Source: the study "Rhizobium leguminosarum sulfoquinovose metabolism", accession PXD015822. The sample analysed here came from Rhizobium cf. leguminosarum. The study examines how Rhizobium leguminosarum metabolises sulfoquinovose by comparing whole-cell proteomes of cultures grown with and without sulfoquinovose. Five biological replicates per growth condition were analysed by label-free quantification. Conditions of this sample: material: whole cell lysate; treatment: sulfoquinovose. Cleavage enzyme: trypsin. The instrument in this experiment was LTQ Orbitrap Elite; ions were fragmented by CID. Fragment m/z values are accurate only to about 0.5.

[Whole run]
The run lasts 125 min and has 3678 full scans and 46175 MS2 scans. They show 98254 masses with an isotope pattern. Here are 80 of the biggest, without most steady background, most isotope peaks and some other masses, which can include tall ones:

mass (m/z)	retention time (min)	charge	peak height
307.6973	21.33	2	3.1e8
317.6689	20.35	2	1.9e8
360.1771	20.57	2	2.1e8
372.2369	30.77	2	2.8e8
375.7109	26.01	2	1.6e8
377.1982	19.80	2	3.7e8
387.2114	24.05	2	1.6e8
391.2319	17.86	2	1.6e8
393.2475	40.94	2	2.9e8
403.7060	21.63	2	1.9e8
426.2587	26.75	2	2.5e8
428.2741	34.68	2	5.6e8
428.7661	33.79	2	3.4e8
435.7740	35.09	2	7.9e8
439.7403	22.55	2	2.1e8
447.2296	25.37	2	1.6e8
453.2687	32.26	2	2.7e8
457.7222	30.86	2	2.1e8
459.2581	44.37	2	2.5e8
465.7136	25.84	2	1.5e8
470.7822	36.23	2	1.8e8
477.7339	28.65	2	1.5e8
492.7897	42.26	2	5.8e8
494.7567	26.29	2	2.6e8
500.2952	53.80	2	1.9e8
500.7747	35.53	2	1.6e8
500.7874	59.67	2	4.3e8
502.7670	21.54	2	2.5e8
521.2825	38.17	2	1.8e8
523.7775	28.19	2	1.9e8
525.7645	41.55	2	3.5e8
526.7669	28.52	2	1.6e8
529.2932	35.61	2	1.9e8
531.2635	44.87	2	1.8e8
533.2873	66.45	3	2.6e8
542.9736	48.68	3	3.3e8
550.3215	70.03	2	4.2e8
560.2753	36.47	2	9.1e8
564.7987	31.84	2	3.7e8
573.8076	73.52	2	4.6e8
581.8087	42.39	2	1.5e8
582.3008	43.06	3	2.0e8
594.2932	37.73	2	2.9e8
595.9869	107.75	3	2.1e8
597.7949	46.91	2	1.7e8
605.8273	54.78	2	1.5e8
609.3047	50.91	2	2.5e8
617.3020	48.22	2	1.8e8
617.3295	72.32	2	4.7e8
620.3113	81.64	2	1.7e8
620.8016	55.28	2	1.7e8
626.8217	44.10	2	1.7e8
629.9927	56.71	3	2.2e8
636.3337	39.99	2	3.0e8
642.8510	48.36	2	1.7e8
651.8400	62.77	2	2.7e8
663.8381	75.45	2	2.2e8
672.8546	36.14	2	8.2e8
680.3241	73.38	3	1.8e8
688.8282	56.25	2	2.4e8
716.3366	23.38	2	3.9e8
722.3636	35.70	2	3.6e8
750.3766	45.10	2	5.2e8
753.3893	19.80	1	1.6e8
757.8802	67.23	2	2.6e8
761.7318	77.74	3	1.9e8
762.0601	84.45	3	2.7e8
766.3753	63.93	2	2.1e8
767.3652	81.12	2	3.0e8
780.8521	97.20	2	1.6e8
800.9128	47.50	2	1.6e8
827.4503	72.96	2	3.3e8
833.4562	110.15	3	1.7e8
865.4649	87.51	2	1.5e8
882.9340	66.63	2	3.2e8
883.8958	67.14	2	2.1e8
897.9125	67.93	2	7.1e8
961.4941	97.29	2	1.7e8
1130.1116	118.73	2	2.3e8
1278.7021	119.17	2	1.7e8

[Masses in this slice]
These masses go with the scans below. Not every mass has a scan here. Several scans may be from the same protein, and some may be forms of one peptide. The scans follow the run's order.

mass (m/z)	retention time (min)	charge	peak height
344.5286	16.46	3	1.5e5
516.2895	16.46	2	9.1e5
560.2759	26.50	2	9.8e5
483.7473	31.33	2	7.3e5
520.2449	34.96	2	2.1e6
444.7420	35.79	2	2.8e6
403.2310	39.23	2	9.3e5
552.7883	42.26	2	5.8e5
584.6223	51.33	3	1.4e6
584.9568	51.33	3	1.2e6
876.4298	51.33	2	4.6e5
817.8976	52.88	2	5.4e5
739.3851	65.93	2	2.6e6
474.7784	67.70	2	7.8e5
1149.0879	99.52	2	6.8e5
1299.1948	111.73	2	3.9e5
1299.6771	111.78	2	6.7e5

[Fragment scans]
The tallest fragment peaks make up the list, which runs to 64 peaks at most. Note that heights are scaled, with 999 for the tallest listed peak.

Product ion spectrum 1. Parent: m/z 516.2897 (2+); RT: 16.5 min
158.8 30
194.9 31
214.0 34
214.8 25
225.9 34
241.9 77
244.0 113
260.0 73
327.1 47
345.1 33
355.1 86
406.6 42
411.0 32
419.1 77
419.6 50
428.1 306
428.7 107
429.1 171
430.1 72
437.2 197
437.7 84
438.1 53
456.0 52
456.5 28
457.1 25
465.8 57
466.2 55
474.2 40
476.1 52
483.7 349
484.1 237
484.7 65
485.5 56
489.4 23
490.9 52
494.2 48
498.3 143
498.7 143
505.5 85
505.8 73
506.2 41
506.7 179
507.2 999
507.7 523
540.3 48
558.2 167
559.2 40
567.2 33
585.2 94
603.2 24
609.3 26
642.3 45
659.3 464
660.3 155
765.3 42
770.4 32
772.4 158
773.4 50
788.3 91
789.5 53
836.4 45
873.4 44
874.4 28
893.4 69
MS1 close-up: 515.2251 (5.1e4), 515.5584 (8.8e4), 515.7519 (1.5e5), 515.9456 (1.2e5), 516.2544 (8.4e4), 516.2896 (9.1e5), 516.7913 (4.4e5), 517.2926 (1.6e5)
Peak labels:
* 244.0 = y2+
* 260.0 = b3+
* 345.1 = a4+
* 355.1 = b4-H2O+
* 437.2 = y8++
* 474.2 = b5+
* 507.2 = p-H2O++
* 540.3 = y5-H2O+
* 558.2 = y5+
* 559.2 = y5+ M+1
* 585.2 = b6-H2O+
* 603.2 = b6+
* 659.3 = y6+
* 660.3 = b7+
* 770.4 = b8-H2O+
* 772.4 = y7+
* 773.4 = y7+ M+1
* 788.3 = b8+
* 789.5 = b8+ M+1
* 873.4 = y8+
* 874.4 = y8+ M+1
First choice: TGTLTEGKPK (near certain, 99%)
From: Copper-transporting P-type ATPase (actP, Q9X5V3, Rhizobium leguminosarum)

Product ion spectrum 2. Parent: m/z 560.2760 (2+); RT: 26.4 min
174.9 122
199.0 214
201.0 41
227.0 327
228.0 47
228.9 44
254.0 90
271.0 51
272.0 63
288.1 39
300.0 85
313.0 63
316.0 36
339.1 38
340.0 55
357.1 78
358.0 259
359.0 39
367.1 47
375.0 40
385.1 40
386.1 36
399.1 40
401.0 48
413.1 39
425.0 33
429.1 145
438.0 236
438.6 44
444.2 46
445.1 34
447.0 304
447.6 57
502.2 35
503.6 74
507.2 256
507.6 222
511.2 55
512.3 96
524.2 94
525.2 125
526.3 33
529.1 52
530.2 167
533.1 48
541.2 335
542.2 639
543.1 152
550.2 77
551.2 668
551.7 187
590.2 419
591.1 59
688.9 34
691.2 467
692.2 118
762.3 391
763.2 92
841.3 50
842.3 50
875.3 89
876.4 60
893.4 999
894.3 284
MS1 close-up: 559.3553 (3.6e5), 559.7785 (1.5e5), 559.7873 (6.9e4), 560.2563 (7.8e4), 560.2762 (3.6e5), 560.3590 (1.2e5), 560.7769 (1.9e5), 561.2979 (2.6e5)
Peak labels:
* 174.9 = y1+
* 199.0 = a2+
* 227.0 = b2+
* 340.0 = b3-H2O+
* 358.0 = b3+
* 359.0 = b3+ M+1
* 429.1 = b4+
* 447.0 = y8++
* 502.2 = a5+
* 512.3 = b5-H2O+
* 530.2 = b5+
* 533.1 = y4+
* 551.2 = p-H2O++
* 590.2 = y5+
* 591.1 = y5+ M+1
* 691.2 = y6+
* 692.2 = y6+ M+1
* 762.3 = y7+
* 763.2 = y7+ M+1
* 875.3 = y8-H2O+
* 893.4 = y8+
* 894.3 = y8+ M+1
First choice: IIMATGDNER (near certain, 99%)
From: Copper-transporting P-type ATPase (actP, Q9X5V3, Rhizobium leguminosarum)

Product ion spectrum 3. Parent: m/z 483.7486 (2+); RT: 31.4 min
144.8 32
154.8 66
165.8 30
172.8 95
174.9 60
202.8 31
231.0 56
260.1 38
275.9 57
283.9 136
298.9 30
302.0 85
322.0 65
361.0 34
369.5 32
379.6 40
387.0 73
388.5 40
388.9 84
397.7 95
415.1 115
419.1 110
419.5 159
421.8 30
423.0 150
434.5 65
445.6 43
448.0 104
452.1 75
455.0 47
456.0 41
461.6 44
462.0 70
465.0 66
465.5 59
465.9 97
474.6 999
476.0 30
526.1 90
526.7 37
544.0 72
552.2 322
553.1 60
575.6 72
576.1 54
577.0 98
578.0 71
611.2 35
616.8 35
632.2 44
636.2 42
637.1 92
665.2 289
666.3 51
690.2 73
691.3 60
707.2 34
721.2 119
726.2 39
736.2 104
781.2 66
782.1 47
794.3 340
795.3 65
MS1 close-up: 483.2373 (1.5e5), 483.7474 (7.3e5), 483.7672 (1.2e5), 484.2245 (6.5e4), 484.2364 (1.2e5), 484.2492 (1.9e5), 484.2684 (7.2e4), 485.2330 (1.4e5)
Peak labels:
* 154.8 = b2-H2O+
* 172.8 = b2+
* 283.9 = b3-H2O+
* 302.0 = b3+
* 322.0 = y2+
* 397.7 = y6++
* 415.1 = b4+
* 423.0 = y3+
* 448.0 = y7++
* 474.6 = p-H2O++
* 526.1 = b5-H2O+
* 544.0 = b5+
* 552.2 = y4+
* 553.1 = y4+ M+1
* 665.2 = y5+
* 666.3 = y5+ M+1
* 794.3 = y6+
* 795.3 = y6+ M+1
First choice: ATEIETFR (near certain, 99%)
From: Mechanosensitive ion channel family protein (HLI17_13660, A0A7Y2R4Q1, Rhizobium laguerreae)

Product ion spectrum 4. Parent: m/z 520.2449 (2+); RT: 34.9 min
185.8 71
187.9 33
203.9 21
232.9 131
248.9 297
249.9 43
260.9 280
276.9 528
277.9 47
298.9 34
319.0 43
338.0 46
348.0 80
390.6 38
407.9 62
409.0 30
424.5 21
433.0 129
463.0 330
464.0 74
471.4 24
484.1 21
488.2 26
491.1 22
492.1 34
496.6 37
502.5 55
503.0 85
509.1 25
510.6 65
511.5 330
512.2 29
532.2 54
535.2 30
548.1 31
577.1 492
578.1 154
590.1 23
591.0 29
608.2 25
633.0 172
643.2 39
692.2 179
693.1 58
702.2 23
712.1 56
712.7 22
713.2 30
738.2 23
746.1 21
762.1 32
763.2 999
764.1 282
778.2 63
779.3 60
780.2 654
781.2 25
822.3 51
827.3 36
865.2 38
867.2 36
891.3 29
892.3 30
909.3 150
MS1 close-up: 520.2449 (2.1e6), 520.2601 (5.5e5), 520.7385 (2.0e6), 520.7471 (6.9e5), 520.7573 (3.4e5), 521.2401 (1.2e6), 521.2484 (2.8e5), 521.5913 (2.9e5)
Peak labels:
* 248.9 = a2+
* 276.9 = b2+
* 338.0 = y2+
* 348.0 = b3+
* 463.0 = b4+
* 464.0 = b4+ M+1
* 511.5 = p-H2O++
* 577.1 = y5+
* 578.1 = y5+ M+1
* 692.2 = y6+
* 693.1 = y6+ M+1
* 702.2 = b7+
* 763.2 = y7+
* 764.1 = y7+ M+1
* 865.2 = b8+
* 892.3 = y8+
First choice: FEADPAAYR (near certain, 99%)
From: Copper-transporting P-type ATPase (actP, Q9X5V3, Rhizobium leguminosarum)

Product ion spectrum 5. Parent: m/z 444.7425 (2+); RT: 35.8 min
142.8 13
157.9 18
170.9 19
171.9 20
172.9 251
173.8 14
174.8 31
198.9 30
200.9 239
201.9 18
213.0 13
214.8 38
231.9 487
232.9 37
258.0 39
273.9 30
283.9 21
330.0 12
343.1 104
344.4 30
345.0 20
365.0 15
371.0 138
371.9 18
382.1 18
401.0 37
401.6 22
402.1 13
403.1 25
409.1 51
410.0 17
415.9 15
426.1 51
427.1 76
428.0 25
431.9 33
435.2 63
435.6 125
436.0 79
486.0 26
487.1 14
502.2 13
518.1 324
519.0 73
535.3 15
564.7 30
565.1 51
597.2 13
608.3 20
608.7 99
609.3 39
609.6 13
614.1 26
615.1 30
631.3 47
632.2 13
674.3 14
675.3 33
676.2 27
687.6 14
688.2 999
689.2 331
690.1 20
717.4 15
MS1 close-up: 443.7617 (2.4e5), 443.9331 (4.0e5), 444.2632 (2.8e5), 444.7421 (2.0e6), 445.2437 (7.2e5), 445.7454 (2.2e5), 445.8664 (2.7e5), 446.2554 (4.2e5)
Peak labels:
* 172.9 = a2+
* 174.8 = y1+
* 200.9 = b2+
* 258.0 = b3+
* 343.1 = a4+
* 371.0 = b4+
* 371.9 = b4+ M+1
* 403.1 = y3+
* 435.6 = p-H2O++
* 486.0 = b5+
* 518.1 = y4+
* 519.0 = y4+ M+1
* 614.1 = y5-NH3+
* 615.1 = b6+
* 631.3 = y5+
* 632.2 = y5+ M+1
* 688.2 = y6+
* 689.2 = y6+ M+1
First choice: SLGIDEVR (near certain, 99%)
From: Copper-transporting P-type ATPase (actP, Q9X5V3, Rhizobium leguminosarum)

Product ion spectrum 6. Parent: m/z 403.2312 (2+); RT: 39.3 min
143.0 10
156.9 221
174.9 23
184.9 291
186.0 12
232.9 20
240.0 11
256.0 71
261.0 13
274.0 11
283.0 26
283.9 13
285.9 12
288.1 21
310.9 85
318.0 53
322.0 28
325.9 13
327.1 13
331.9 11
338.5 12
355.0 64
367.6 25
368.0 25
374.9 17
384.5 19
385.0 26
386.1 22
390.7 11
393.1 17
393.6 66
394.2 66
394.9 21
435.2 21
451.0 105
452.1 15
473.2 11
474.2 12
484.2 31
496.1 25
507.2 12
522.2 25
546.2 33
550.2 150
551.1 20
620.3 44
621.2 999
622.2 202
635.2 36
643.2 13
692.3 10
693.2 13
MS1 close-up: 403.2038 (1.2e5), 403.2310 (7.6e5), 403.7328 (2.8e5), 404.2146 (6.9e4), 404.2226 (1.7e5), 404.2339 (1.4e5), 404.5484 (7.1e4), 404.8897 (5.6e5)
Peak labels:
* 156.9 = a2+ or y1-H2O+
* 174.9 = y1+
* 184.9 = b2+
* 256.0 = b3+
* 310.9 = y5++
* 322.0 = y2+
* 355.0 = b4+
* 367.6 = y6++
* 394.2 = p-H2O++
* 451.0 = y3+
* 452.1 = y3+ M+1
* 484.2 = b5+
* 550.2 = y4+
* 551.1 = y4+ M+1
* 621.2 = y5+
* 622.2 = y5+ M+1
First choice: AIAVEFR (very likely, 95%)
From: Oxidoreductase (A4A59_28715, A0A154IDD5, Rhizobium leguminosarum)

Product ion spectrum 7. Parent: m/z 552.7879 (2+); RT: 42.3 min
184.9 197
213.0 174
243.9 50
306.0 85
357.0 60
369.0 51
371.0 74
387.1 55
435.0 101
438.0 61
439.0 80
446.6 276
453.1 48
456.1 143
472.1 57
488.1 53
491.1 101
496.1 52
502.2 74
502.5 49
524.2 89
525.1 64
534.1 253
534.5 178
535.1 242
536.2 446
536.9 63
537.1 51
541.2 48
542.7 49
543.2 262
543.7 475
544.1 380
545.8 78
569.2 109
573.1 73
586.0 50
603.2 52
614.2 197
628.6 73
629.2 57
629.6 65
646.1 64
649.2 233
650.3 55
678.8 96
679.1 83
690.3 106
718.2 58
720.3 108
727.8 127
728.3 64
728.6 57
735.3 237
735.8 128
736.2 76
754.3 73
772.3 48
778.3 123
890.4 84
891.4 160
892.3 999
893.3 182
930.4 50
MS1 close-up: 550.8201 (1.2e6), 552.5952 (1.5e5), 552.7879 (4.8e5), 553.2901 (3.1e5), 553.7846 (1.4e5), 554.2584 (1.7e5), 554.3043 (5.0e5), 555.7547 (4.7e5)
Peak labels:
* 184.9 = a2+
* 213.0 = b2+
* 306.0 = y2+
* 435.0 = y3+
* 439.0 = b4-NH3+
* 446.6 = y7++
* 456.1 = b4+
* 496.1 = y8++
* 536.2 = y4+
* 541.2 = a5+
* 543.7 = p-H2O++
* 569.2 = b5+
* 649.2 = y5+
* 650.3 = y5+ M+1
* 778.3 = y6+
* 892.3 = y7+
* 893.3 = y7+ M+1
* 930.4 = b8+
First choice: LVNEITEMR (near certain, 99%)
From: Mechanosensitive ion channel family protein (HLI17_13660, A0A7Y2R4Q1, Rhizobium laguerreae)

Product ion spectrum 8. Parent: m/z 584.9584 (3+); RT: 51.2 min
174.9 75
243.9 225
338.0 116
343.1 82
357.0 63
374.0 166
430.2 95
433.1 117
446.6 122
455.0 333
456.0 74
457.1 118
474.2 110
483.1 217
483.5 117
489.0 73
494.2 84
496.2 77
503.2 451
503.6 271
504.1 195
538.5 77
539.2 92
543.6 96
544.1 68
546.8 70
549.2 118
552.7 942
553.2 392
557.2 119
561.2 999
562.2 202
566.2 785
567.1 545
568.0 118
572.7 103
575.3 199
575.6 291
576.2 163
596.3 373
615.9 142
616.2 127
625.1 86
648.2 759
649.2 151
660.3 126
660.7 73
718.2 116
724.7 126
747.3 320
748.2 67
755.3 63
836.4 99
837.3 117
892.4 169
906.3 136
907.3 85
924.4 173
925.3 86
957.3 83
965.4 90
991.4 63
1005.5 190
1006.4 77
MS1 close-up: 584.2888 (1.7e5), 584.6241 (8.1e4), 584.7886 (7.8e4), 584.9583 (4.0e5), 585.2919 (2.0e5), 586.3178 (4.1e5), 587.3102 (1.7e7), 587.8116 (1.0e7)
Peak labels:
* 174.9 = y1+
* 433.1 = y3+
* 446.6 = b9++
* 503.2 = b10++
* 552.7 = b11++
* 561.2 = y5+
* 562.2 = y5+ M+1
* 566.2 = y11++
* 596.3 = b12++
* 615.9 = b13-H2O++
* 648.2 = y6+
* 649.2 = y6+ M+1
* 660.3 = b14++
* 724.7 = b15++
* 747.3 = y7+
* 748.2 = y7+ M+1
* 892.4 = b9+
* 1005.5 = b10+
* 1006.4 = b10+ M+1
First choice: GSEHPLAEAIVSGAEER at M+1 (near certain, 99%)
From: Copper-transporting P-type ATPase (actP, Q9X5V3, Rhizobium leguminosarum)

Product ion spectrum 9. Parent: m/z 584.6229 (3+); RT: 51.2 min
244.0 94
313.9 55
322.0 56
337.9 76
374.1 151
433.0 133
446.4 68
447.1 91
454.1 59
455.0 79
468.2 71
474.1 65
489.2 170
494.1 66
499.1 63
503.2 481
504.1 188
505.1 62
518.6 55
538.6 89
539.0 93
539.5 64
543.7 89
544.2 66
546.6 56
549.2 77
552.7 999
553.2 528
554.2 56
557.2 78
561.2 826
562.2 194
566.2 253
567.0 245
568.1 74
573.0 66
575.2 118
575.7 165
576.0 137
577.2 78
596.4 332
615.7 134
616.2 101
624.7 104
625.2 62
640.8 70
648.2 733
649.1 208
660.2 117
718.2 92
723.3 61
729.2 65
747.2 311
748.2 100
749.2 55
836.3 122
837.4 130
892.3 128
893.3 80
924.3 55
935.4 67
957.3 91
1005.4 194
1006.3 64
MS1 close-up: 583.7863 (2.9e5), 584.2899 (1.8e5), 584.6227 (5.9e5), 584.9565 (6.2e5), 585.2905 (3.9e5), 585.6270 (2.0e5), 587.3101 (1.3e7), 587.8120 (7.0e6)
Peak labels:
* 374.1 = y7++
* 433.0 = y3+
* 447.1 = b9++
* 503.2 = b10++
* 543.7 = b11-H2O++
* 552.7 = b11++
* 561.2 = y5+
* 562.2 = y5+ M+1
* 566.2 = y11++
* 596.4 = b12++
* 615.7 = b13-H2O++
* 624.7 = b13++
* 648.2 = y6+
* 649.1 = y6+ M+1
* 660.2 = b14++
* 729.2 = y7-H2O+
* 747.2 = y7+
* 748.2 = y7+ M+1
* 892.3 = b9+
* 893.3 = b9+ M+1
* 1005.4 = b10+
* 1006.3 = b10+ M+1
First choice: GSEHPLAEAIVSGAEER (very likely, 90%)
From: Copper-transporting P-type ATPase (actP, Q9X5V3, Rhizobium leguminosarum)

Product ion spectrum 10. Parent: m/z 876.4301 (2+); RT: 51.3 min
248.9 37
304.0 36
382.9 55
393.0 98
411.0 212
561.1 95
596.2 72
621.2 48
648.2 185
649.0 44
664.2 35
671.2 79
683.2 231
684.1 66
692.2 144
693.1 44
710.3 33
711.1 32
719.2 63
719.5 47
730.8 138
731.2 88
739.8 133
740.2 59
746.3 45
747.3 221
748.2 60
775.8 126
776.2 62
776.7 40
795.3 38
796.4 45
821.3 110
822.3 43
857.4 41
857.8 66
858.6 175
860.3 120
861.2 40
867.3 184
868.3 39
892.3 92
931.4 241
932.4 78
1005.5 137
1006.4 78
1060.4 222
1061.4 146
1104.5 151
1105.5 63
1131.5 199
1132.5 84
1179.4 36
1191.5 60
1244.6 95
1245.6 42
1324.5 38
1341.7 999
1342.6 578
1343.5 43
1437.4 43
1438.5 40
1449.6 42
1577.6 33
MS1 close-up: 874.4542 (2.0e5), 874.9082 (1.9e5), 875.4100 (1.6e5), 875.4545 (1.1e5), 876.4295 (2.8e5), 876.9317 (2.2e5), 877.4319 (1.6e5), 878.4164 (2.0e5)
Same neutral mass as scan 9, in a different charge state and at about the same time. Recurring here: scan 9's b9+, b10+, b12++, y5+, y6+ and y7+.
Peak labels:
* 304.0 = y2+
* 393.0 = b4-H2O+
* 411.0 = b4+
* 561.1 = y5+
* 596.2 = b12++
* 621.2 = b6+
* 648.2 = y6+
* 649.0 = y6+ M+1
* 664.2 = a7+
* 671.2 = y13++
* 692.2 = b7+
* 693.1 = b7+ M+1
* 730.8 = y14-H2O++
* 739.8 = y14++
* 747.3 = y7+
* 748.2 = y7+ M+1
* 795.3 = y15-H2O++
* 821.3 = b8+
* 822.3 = b8+ M+1
* 860.3 = y8+
* 861.2 = y8+ M+1
* 867.3 = p-H2O++
* 892.3 = b9+
* 931.4 = y9+
* 932.4 = y9+ M+1
* 1005.5 = b10+
* 1006.4 = b10+ M+1
* 1060.4 = y10+
* 1061.4 = y10+ M+1
* 1104.5 = b11+
* 1105.5 = b11+ M+1
* 1131.5 = y11+
* 1132.5 = y11+ M+1
* 1191.5 = b12+
* 1244.6 = y12+
* 1245.6 = y12+ M+1
* 1324.5 = y13-NH3+
* 1341.7 = y13+
* 1342.6 = y13+ M+1
* 1577.6 = b16+
First choice: GSEHPLAEAIVSGAEER (near certain, 99%)
From: Copper-transporting P-type ATPase (actP, Q9X5V3, Rhizobium leguminosarum)

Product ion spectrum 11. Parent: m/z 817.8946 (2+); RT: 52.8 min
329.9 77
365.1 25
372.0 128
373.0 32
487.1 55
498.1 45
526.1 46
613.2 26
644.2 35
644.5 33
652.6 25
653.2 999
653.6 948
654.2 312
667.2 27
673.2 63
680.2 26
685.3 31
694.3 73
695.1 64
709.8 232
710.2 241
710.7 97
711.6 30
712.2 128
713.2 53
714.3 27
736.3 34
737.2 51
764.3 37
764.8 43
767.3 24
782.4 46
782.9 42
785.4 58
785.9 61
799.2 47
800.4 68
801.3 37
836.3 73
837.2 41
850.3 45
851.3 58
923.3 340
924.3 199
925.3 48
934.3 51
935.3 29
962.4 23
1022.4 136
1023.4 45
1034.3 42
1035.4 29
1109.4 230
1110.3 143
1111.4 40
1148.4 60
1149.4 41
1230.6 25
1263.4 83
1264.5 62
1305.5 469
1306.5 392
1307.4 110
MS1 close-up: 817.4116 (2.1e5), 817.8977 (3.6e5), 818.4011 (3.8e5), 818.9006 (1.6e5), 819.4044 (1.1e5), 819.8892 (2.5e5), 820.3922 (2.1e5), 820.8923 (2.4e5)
Peak labels:
* 329.9 = b3+
* 372.0 = y3+
* 373.0 = y3+ M+1
* 487.1 = y4+
* 498.1 = a5+
* 526.1 = b5+
* 613.2 = b6+
* 653.2 = y12++
* 673.2 = y6+
* 694.3 = b7-H2O+
* 710.2 = y13++
* 712.2 = b7+
* 713.2 = b7+ M+1
* 799.2 = b8+
* 836.3 = y7+
* 837.2 = y7+ M+1
* 923.3 = y8+
* 924.3 = y8+ M+1
* 962.4 = b9+
* 1022.4 = y9+
* 1023.4 = y9+ M+1
* 1109.4 = y10+
* 1110.3 = y10+ M+1
* 1148.4 = b11+
* 1149.4 = b11+ M+1
* 1263.4 = b12+
* 1264.5 = b12+ M+1
* 1305.5 = y12+
* 1306.5 = y12+ M+1
First choice: SEIPVSVSYDADPQK (near certain, 99%)
From: Mechanosensitive ion channel family protein (HLI17_13660, A0A7Y2R4Q1, Rhizobium laguerreae)

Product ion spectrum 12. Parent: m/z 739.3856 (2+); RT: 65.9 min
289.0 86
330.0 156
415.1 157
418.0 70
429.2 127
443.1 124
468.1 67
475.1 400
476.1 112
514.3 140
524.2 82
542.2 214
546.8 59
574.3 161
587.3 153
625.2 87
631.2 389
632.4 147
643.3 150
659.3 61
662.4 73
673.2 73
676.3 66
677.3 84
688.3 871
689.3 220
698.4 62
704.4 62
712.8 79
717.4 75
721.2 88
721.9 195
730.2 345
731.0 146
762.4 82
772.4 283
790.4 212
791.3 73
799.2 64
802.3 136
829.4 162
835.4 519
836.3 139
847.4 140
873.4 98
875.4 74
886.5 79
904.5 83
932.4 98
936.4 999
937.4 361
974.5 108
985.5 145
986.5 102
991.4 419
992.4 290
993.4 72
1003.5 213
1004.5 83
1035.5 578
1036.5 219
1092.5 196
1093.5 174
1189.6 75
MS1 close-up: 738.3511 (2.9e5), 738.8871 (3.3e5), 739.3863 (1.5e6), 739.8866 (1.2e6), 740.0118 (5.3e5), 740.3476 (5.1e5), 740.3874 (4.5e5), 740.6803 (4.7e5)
Peak labels:
* 289.0 = y2+
* 330.0 = b3+
* 415.1 = a4+
* 443.1 = b4+
* 475.1 = y4+
* 476.1 = y4+ M+1
* 514.3 = a5+
* 524.2 = b5-H2O+
* 542.2 = b5+
* 574.3 = y5+
* 631.2 = y6+
* 643.3 = b6+
* 688.3 = y7+
* 689.3 = y7+ M+1
* 730.2 = p-H2O++
* 762.4 = a7+
* 772.4 = b7-H2O+
* 790.4 = b7+
* 791.3 = b7+ M+1
* 829.4 = b8-H2O+
* 835.4 = y8+
* 836.3 = y8+ M+1
* 847.4 = b8+
* 886.5 = b9-H2O+
* 904.5 = b9+
* 936.4 = y9+
* 937.4 = y9+ M+1
* 985.5 = b10-H2O+
* 986.5 = b10-H2O+ M+1
* 1003.5 = b10+
* 1004.5 = b10+ M+1
* 1035.5 = y10+
* 1036.5 = y10+ M+1
* 1189.6 = b12+
First choice: LTDIVTFGGVGENR (near certain, 99%)
From: a variant or close relative of Copper-transporting P-type ATPase (actP, Q9X5V3, Rhizobium leguminosarum)

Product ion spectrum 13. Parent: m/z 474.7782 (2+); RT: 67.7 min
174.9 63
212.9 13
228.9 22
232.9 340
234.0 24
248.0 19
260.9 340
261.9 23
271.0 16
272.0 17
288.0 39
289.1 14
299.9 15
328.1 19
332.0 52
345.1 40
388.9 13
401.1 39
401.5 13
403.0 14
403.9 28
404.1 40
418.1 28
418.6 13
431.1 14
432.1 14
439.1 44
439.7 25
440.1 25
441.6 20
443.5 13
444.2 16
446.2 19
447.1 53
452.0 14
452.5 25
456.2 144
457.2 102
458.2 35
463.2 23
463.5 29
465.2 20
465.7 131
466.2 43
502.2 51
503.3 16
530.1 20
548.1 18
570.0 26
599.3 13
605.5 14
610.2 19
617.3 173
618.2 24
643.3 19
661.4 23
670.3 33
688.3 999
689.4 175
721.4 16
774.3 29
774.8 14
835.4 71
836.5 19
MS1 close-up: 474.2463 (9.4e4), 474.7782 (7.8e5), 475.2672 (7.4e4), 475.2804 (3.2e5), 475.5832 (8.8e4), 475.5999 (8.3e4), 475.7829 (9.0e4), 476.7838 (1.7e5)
Peak labels:
* 174.9 = y1+
* 232.9 = a2+
* 260.9 = b2+
* 288.0 = y2+
* 332.0 = b3+
* 401.1 = y3+
* 418.1 = y7++
* 447.1 = b4+
* 465.7 = p-H2O++
* 502.2 = y4+
* 503.3 = y4+ M+1
* 530.1 = b5-H2O+
* 617.3 = y5+
* 618.2 = y5+ M+1
* 661.4 = b6+
* 670.3 = y6-H2O+
* 688.3 = y6+
* 689.4 = y6+ M+1
* 774.3 = b7+
* 835.4 = y7+
* 836.5 = y7+ M+1
First choice: LFADTLLR (near certain, 99%)
From: Mechanosensitive ion channel family protein (HLI17_13660, A0A7Y2R4Q1, Rhizobium laguerreae)

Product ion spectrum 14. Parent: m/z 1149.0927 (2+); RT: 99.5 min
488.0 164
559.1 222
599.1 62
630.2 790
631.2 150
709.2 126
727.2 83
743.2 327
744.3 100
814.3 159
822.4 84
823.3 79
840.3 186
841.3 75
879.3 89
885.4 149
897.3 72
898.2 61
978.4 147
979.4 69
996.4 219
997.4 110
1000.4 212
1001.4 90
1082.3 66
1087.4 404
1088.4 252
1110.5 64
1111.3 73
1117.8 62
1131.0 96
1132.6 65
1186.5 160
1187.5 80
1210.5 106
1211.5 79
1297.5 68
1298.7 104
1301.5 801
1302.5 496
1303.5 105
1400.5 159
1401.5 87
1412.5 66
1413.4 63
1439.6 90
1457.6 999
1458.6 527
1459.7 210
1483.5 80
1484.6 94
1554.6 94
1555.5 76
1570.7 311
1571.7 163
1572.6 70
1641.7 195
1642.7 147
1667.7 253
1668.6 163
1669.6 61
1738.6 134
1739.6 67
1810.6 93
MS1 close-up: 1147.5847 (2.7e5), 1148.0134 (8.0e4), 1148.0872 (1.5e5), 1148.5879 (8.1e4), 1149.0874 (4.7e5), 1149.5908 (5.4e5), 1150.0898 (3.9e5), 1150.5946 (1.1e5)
Peak labels:
* 488.0 = y4+
* 559.1 = y5+
* 630.2 = y6+
* 631.2 = y6+ M+1
* 709.2 = b7-H2O+
* 727.2 = b7+
* 743.2 = y7+
* 744.3 = y7+ M+1
* 814.3 = y8+
* 840.3 = b8+
* 841.3 = b8+ M+1
* 879.3 = b9-H2O+
* 885.4 = y9+
* 897.3 = b9+
* 978.4 = b10-H2O+
* 996.4 = b10+
* 997.4 = b10+ M+1
* 1000.4 = y10+
* 1001.4 = y10+ M+1
* 1087.4 = y11+
* 1088.4 = y11+ M+1
* 1111.3 = b11+
* 1186.5 = y12+
* 1187.5 = y12+ M+1
* 1210.5 = b12+
* 1211.5 = b12+ M+1
* 1297.5 = b13+
* 1301.5 = y13+
* 1302.5 = y13+ M+1
* 1400.5 = y14+
* 1401.5 = y14+ M+1
* 1412.5 = b14+
* 1413.4 = b14+ M+1
* 1439.6 = y15-H2O+
* 1457.6 = y15+
* 1458.6 = y15+ M+1
* 1483.5 = b15+
* 1554.6 = b16+
* 1555.5 = b16+ M+1
* 1570.7 = y16+
* 1571.7 = y16+ M+1
* 1641.7 = y17+
* 1642.7 = y17+ M+1
* 1667.7 = b17+
* 1668.6 = b17+ M+1
* 1738.6 = b18+
* 1739.6 = b18+ M+1
First choice: EVADLQALGVDVSDAAIAAQQGR (near certain, 99%)
From: Oxidoreductase (A4A59_28715, A0A154IDD5, Rhizobium leguminosarum)

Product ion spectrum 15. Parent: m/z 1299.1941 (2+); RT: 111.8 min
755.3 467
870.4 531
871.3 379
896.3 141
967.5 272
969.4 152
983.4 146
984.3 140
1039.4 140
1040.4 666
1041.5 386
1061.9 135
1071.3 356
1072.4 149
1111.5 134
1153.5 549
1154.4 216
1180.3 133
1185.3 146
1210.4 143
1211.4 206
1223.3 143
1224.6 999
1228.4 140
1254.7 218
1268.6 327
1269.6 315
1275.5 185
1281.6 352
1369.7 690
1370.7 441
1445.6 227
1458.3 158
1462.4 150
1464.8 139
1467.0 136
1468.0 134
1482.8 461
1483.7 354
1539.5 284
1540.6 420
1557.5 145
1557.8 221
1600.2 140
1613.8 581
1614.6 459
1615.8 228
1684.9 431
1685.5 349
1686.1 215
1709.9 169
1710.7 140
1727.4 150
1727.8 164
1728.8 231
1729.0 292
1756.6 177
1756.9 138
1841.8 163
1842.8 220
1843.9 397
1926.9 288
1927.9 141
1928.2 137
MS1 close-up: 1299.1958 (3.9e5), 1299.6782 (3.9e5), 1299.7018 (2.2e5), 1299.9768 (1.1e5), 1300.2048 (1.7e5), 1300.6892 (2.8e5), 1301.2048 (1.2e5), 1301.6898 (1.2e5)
Peak labels:
* 755.3 = y7+
* 870.4 = y8+
* 871.3 = y8+ M+1
* 896.3 = b11-NH3+
* 967.5 = b12-NH3+
* 983.4 = y9+
* 1040.4 = y10+
* 1041.5 = y10+ M+1
* 1153.5 = y11+
* 1154.4 = y11+ M+1
* 1268.6 = y12+
* 1269.6 = y12+ M+1
* 1369.7 = y13+
* 1370.7 = y13+ M+1
* 1482.8 = y14+
* 1483.7 = y14+ M+1
* 1540.6 = b17-NH3+
* 1557.8 = b17+
* 1613.8 = y15+
* 1684.9 = y16+
* 1727.8 = b19+
* 1842.8 = b20+
* 1926.9 = y19+
* 1927.9 = y19+ M+1
First choice: AGGTTVALGNAAMLTDLGIDPAVLVEK (very likely, 90%)
From: a variant or close relative of Copper-transporting P-type ATPase (actP, Q9X5V3, Rhizobium leguminosarum)

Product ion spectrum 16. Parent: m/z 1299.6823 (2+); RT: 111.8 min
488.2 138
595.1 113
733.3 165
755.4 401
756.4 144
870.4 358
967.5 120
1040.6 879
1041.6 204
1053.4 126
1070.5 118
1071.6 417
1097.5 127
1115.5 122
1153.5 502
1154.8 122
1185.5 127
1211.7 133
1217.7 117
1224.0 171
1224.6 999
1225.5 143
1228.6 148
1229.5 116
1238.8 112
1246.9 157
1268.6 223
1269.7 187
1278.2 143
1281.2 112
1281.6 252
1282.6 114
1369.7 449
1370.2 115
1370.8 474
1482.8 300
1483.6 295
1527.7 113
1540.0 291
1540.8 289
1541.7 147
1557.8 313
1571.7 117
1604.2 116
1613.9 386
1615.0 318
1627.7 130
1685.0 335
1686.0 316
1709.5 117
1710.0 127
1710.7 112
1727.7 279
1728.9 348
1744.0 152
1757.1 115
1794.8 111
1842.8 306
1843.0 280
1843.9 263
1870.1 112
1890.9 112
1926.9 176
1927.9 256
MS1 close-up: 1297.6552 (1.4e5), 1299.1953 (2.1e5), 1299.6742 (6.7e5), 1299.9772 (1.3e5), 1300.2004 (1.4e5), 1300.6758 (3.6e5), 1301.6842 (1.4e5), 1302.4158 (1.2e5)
Peak labels:
* 488.2 = y4+
* 755.4 = y7+
* 756.4 = y7+ M+1
* 870.4 = y8+
* 967.5 = b12-NH3+
* 1040.6 = y10+
* 1041.6 = y10+ M+1
* 1097.5 = b13-H2O+
* 1115.5 = b13+
* 1153.5 = y11+
* 1211.7 = b14-NH3+
* 1228.6 = b14+
* 1229.5 = b14+ M+1
* 1268.6 = y12+
* 1269.7 = y12+ M+1
* 1369.7 = y13+
* 1482.8 = y14+
* 1483.6 = y14+ M+1
* 1557.8 = b17+
* 1613.9 = y15+
* 1615.0 = y15+ M+1
* 1685.0 = y16+
* 1686.0 = y16+ M+1
* 1727.7 = b19+
* 1728.9 = b19+ M+1
* 1842.8 = b20+
* 1870.1 = y18+
* 1926.9 = y19+
* 1927.9 = y19+ M+1
First choice: AGGTTVALGNAAMLTDLGIDPAVLVEK at M+1 (very likely, 90%)
From: a variant or close relative of Copper-transporting P-type ATPase (actP, Q9X5V3, Rhizobium leguminosarum)

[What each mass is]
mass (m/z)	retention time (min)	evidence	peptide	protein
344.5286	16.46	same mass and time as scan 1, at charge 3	TGTLTEGKPK	actP
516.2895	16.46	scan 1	TGTLTEGKPK	actP
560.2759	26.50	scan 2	IIMATGDNER	actP
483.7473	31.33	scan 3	ATEIETFR	Mechanosensitive ion channel family protein (A0A7Y2R4Q1)
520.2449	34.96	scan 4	FEADPAAYR	actP
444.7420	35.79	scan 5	SLGIDEVR	actP
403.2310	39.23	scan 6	AIAVEFR	Oxidoreductase (A0A154IDD5)
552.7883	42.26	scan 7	LVNEITEMR	Mechanosensitive ion channel family protein (A0A7Y2R4Q1)
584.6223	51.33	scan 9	GSEHPLAEAIVSGAEER	actP
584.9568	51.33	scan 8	GSEHPLAEAIVSGAEER at M+1	actP
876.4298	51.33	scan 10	GSEHPLAEAIVSGAEER	actP
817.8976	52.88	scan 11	SEIPVSVSYDADPQK	Mechanosensitive ion channel family protein (A0A7Y2R4Q1)
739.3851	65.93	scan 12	LTDIVTFGGVGENR	a variant or close relative of actP
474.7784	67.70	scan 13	LFADTLLR	Mechanosensitive ion channel family protein (A0A7Y2R4Q1)
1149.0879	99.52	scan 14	EVADLQALGVDVSDAAIAAQQGR	Oxidoreductase (A0A154IDD5)
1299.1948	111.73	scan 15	AGGTTVALGNAAMLTDLGIDPAVLVEK	a variant or close relative of actP
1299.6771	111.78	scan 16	AGGTTVALGNAAMLTDLGIDPAVLVEK at M+1	a variant or close relative of actP

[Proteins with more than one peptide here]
- Scans 1, 2, 4, 5, 8, 9, 10, 12, 15 and 16: 7 peptides of Copper-transporting P-type ATPase (actP, Q9X5V3, Rhizobium leguminosarum) or of its close relatives.
- Scans 3, 7, 11 and 13: 4 peptides of Mechanosensitive ion channel family protein (HLI17_13660, A0A7Y2R4Q1, Rhizobium laguerreae). These scans cover residues 160-168, 171-178, 669-676 and 704-718 of its 844 residues.
- Scans 6 and 14: 2 peptides of Oxidoreductase (A4A59_28715, A0A154IDD5, Rhizobium leguminosarum). These scans cover residues 169-175 and 197-219 of its 255 residues.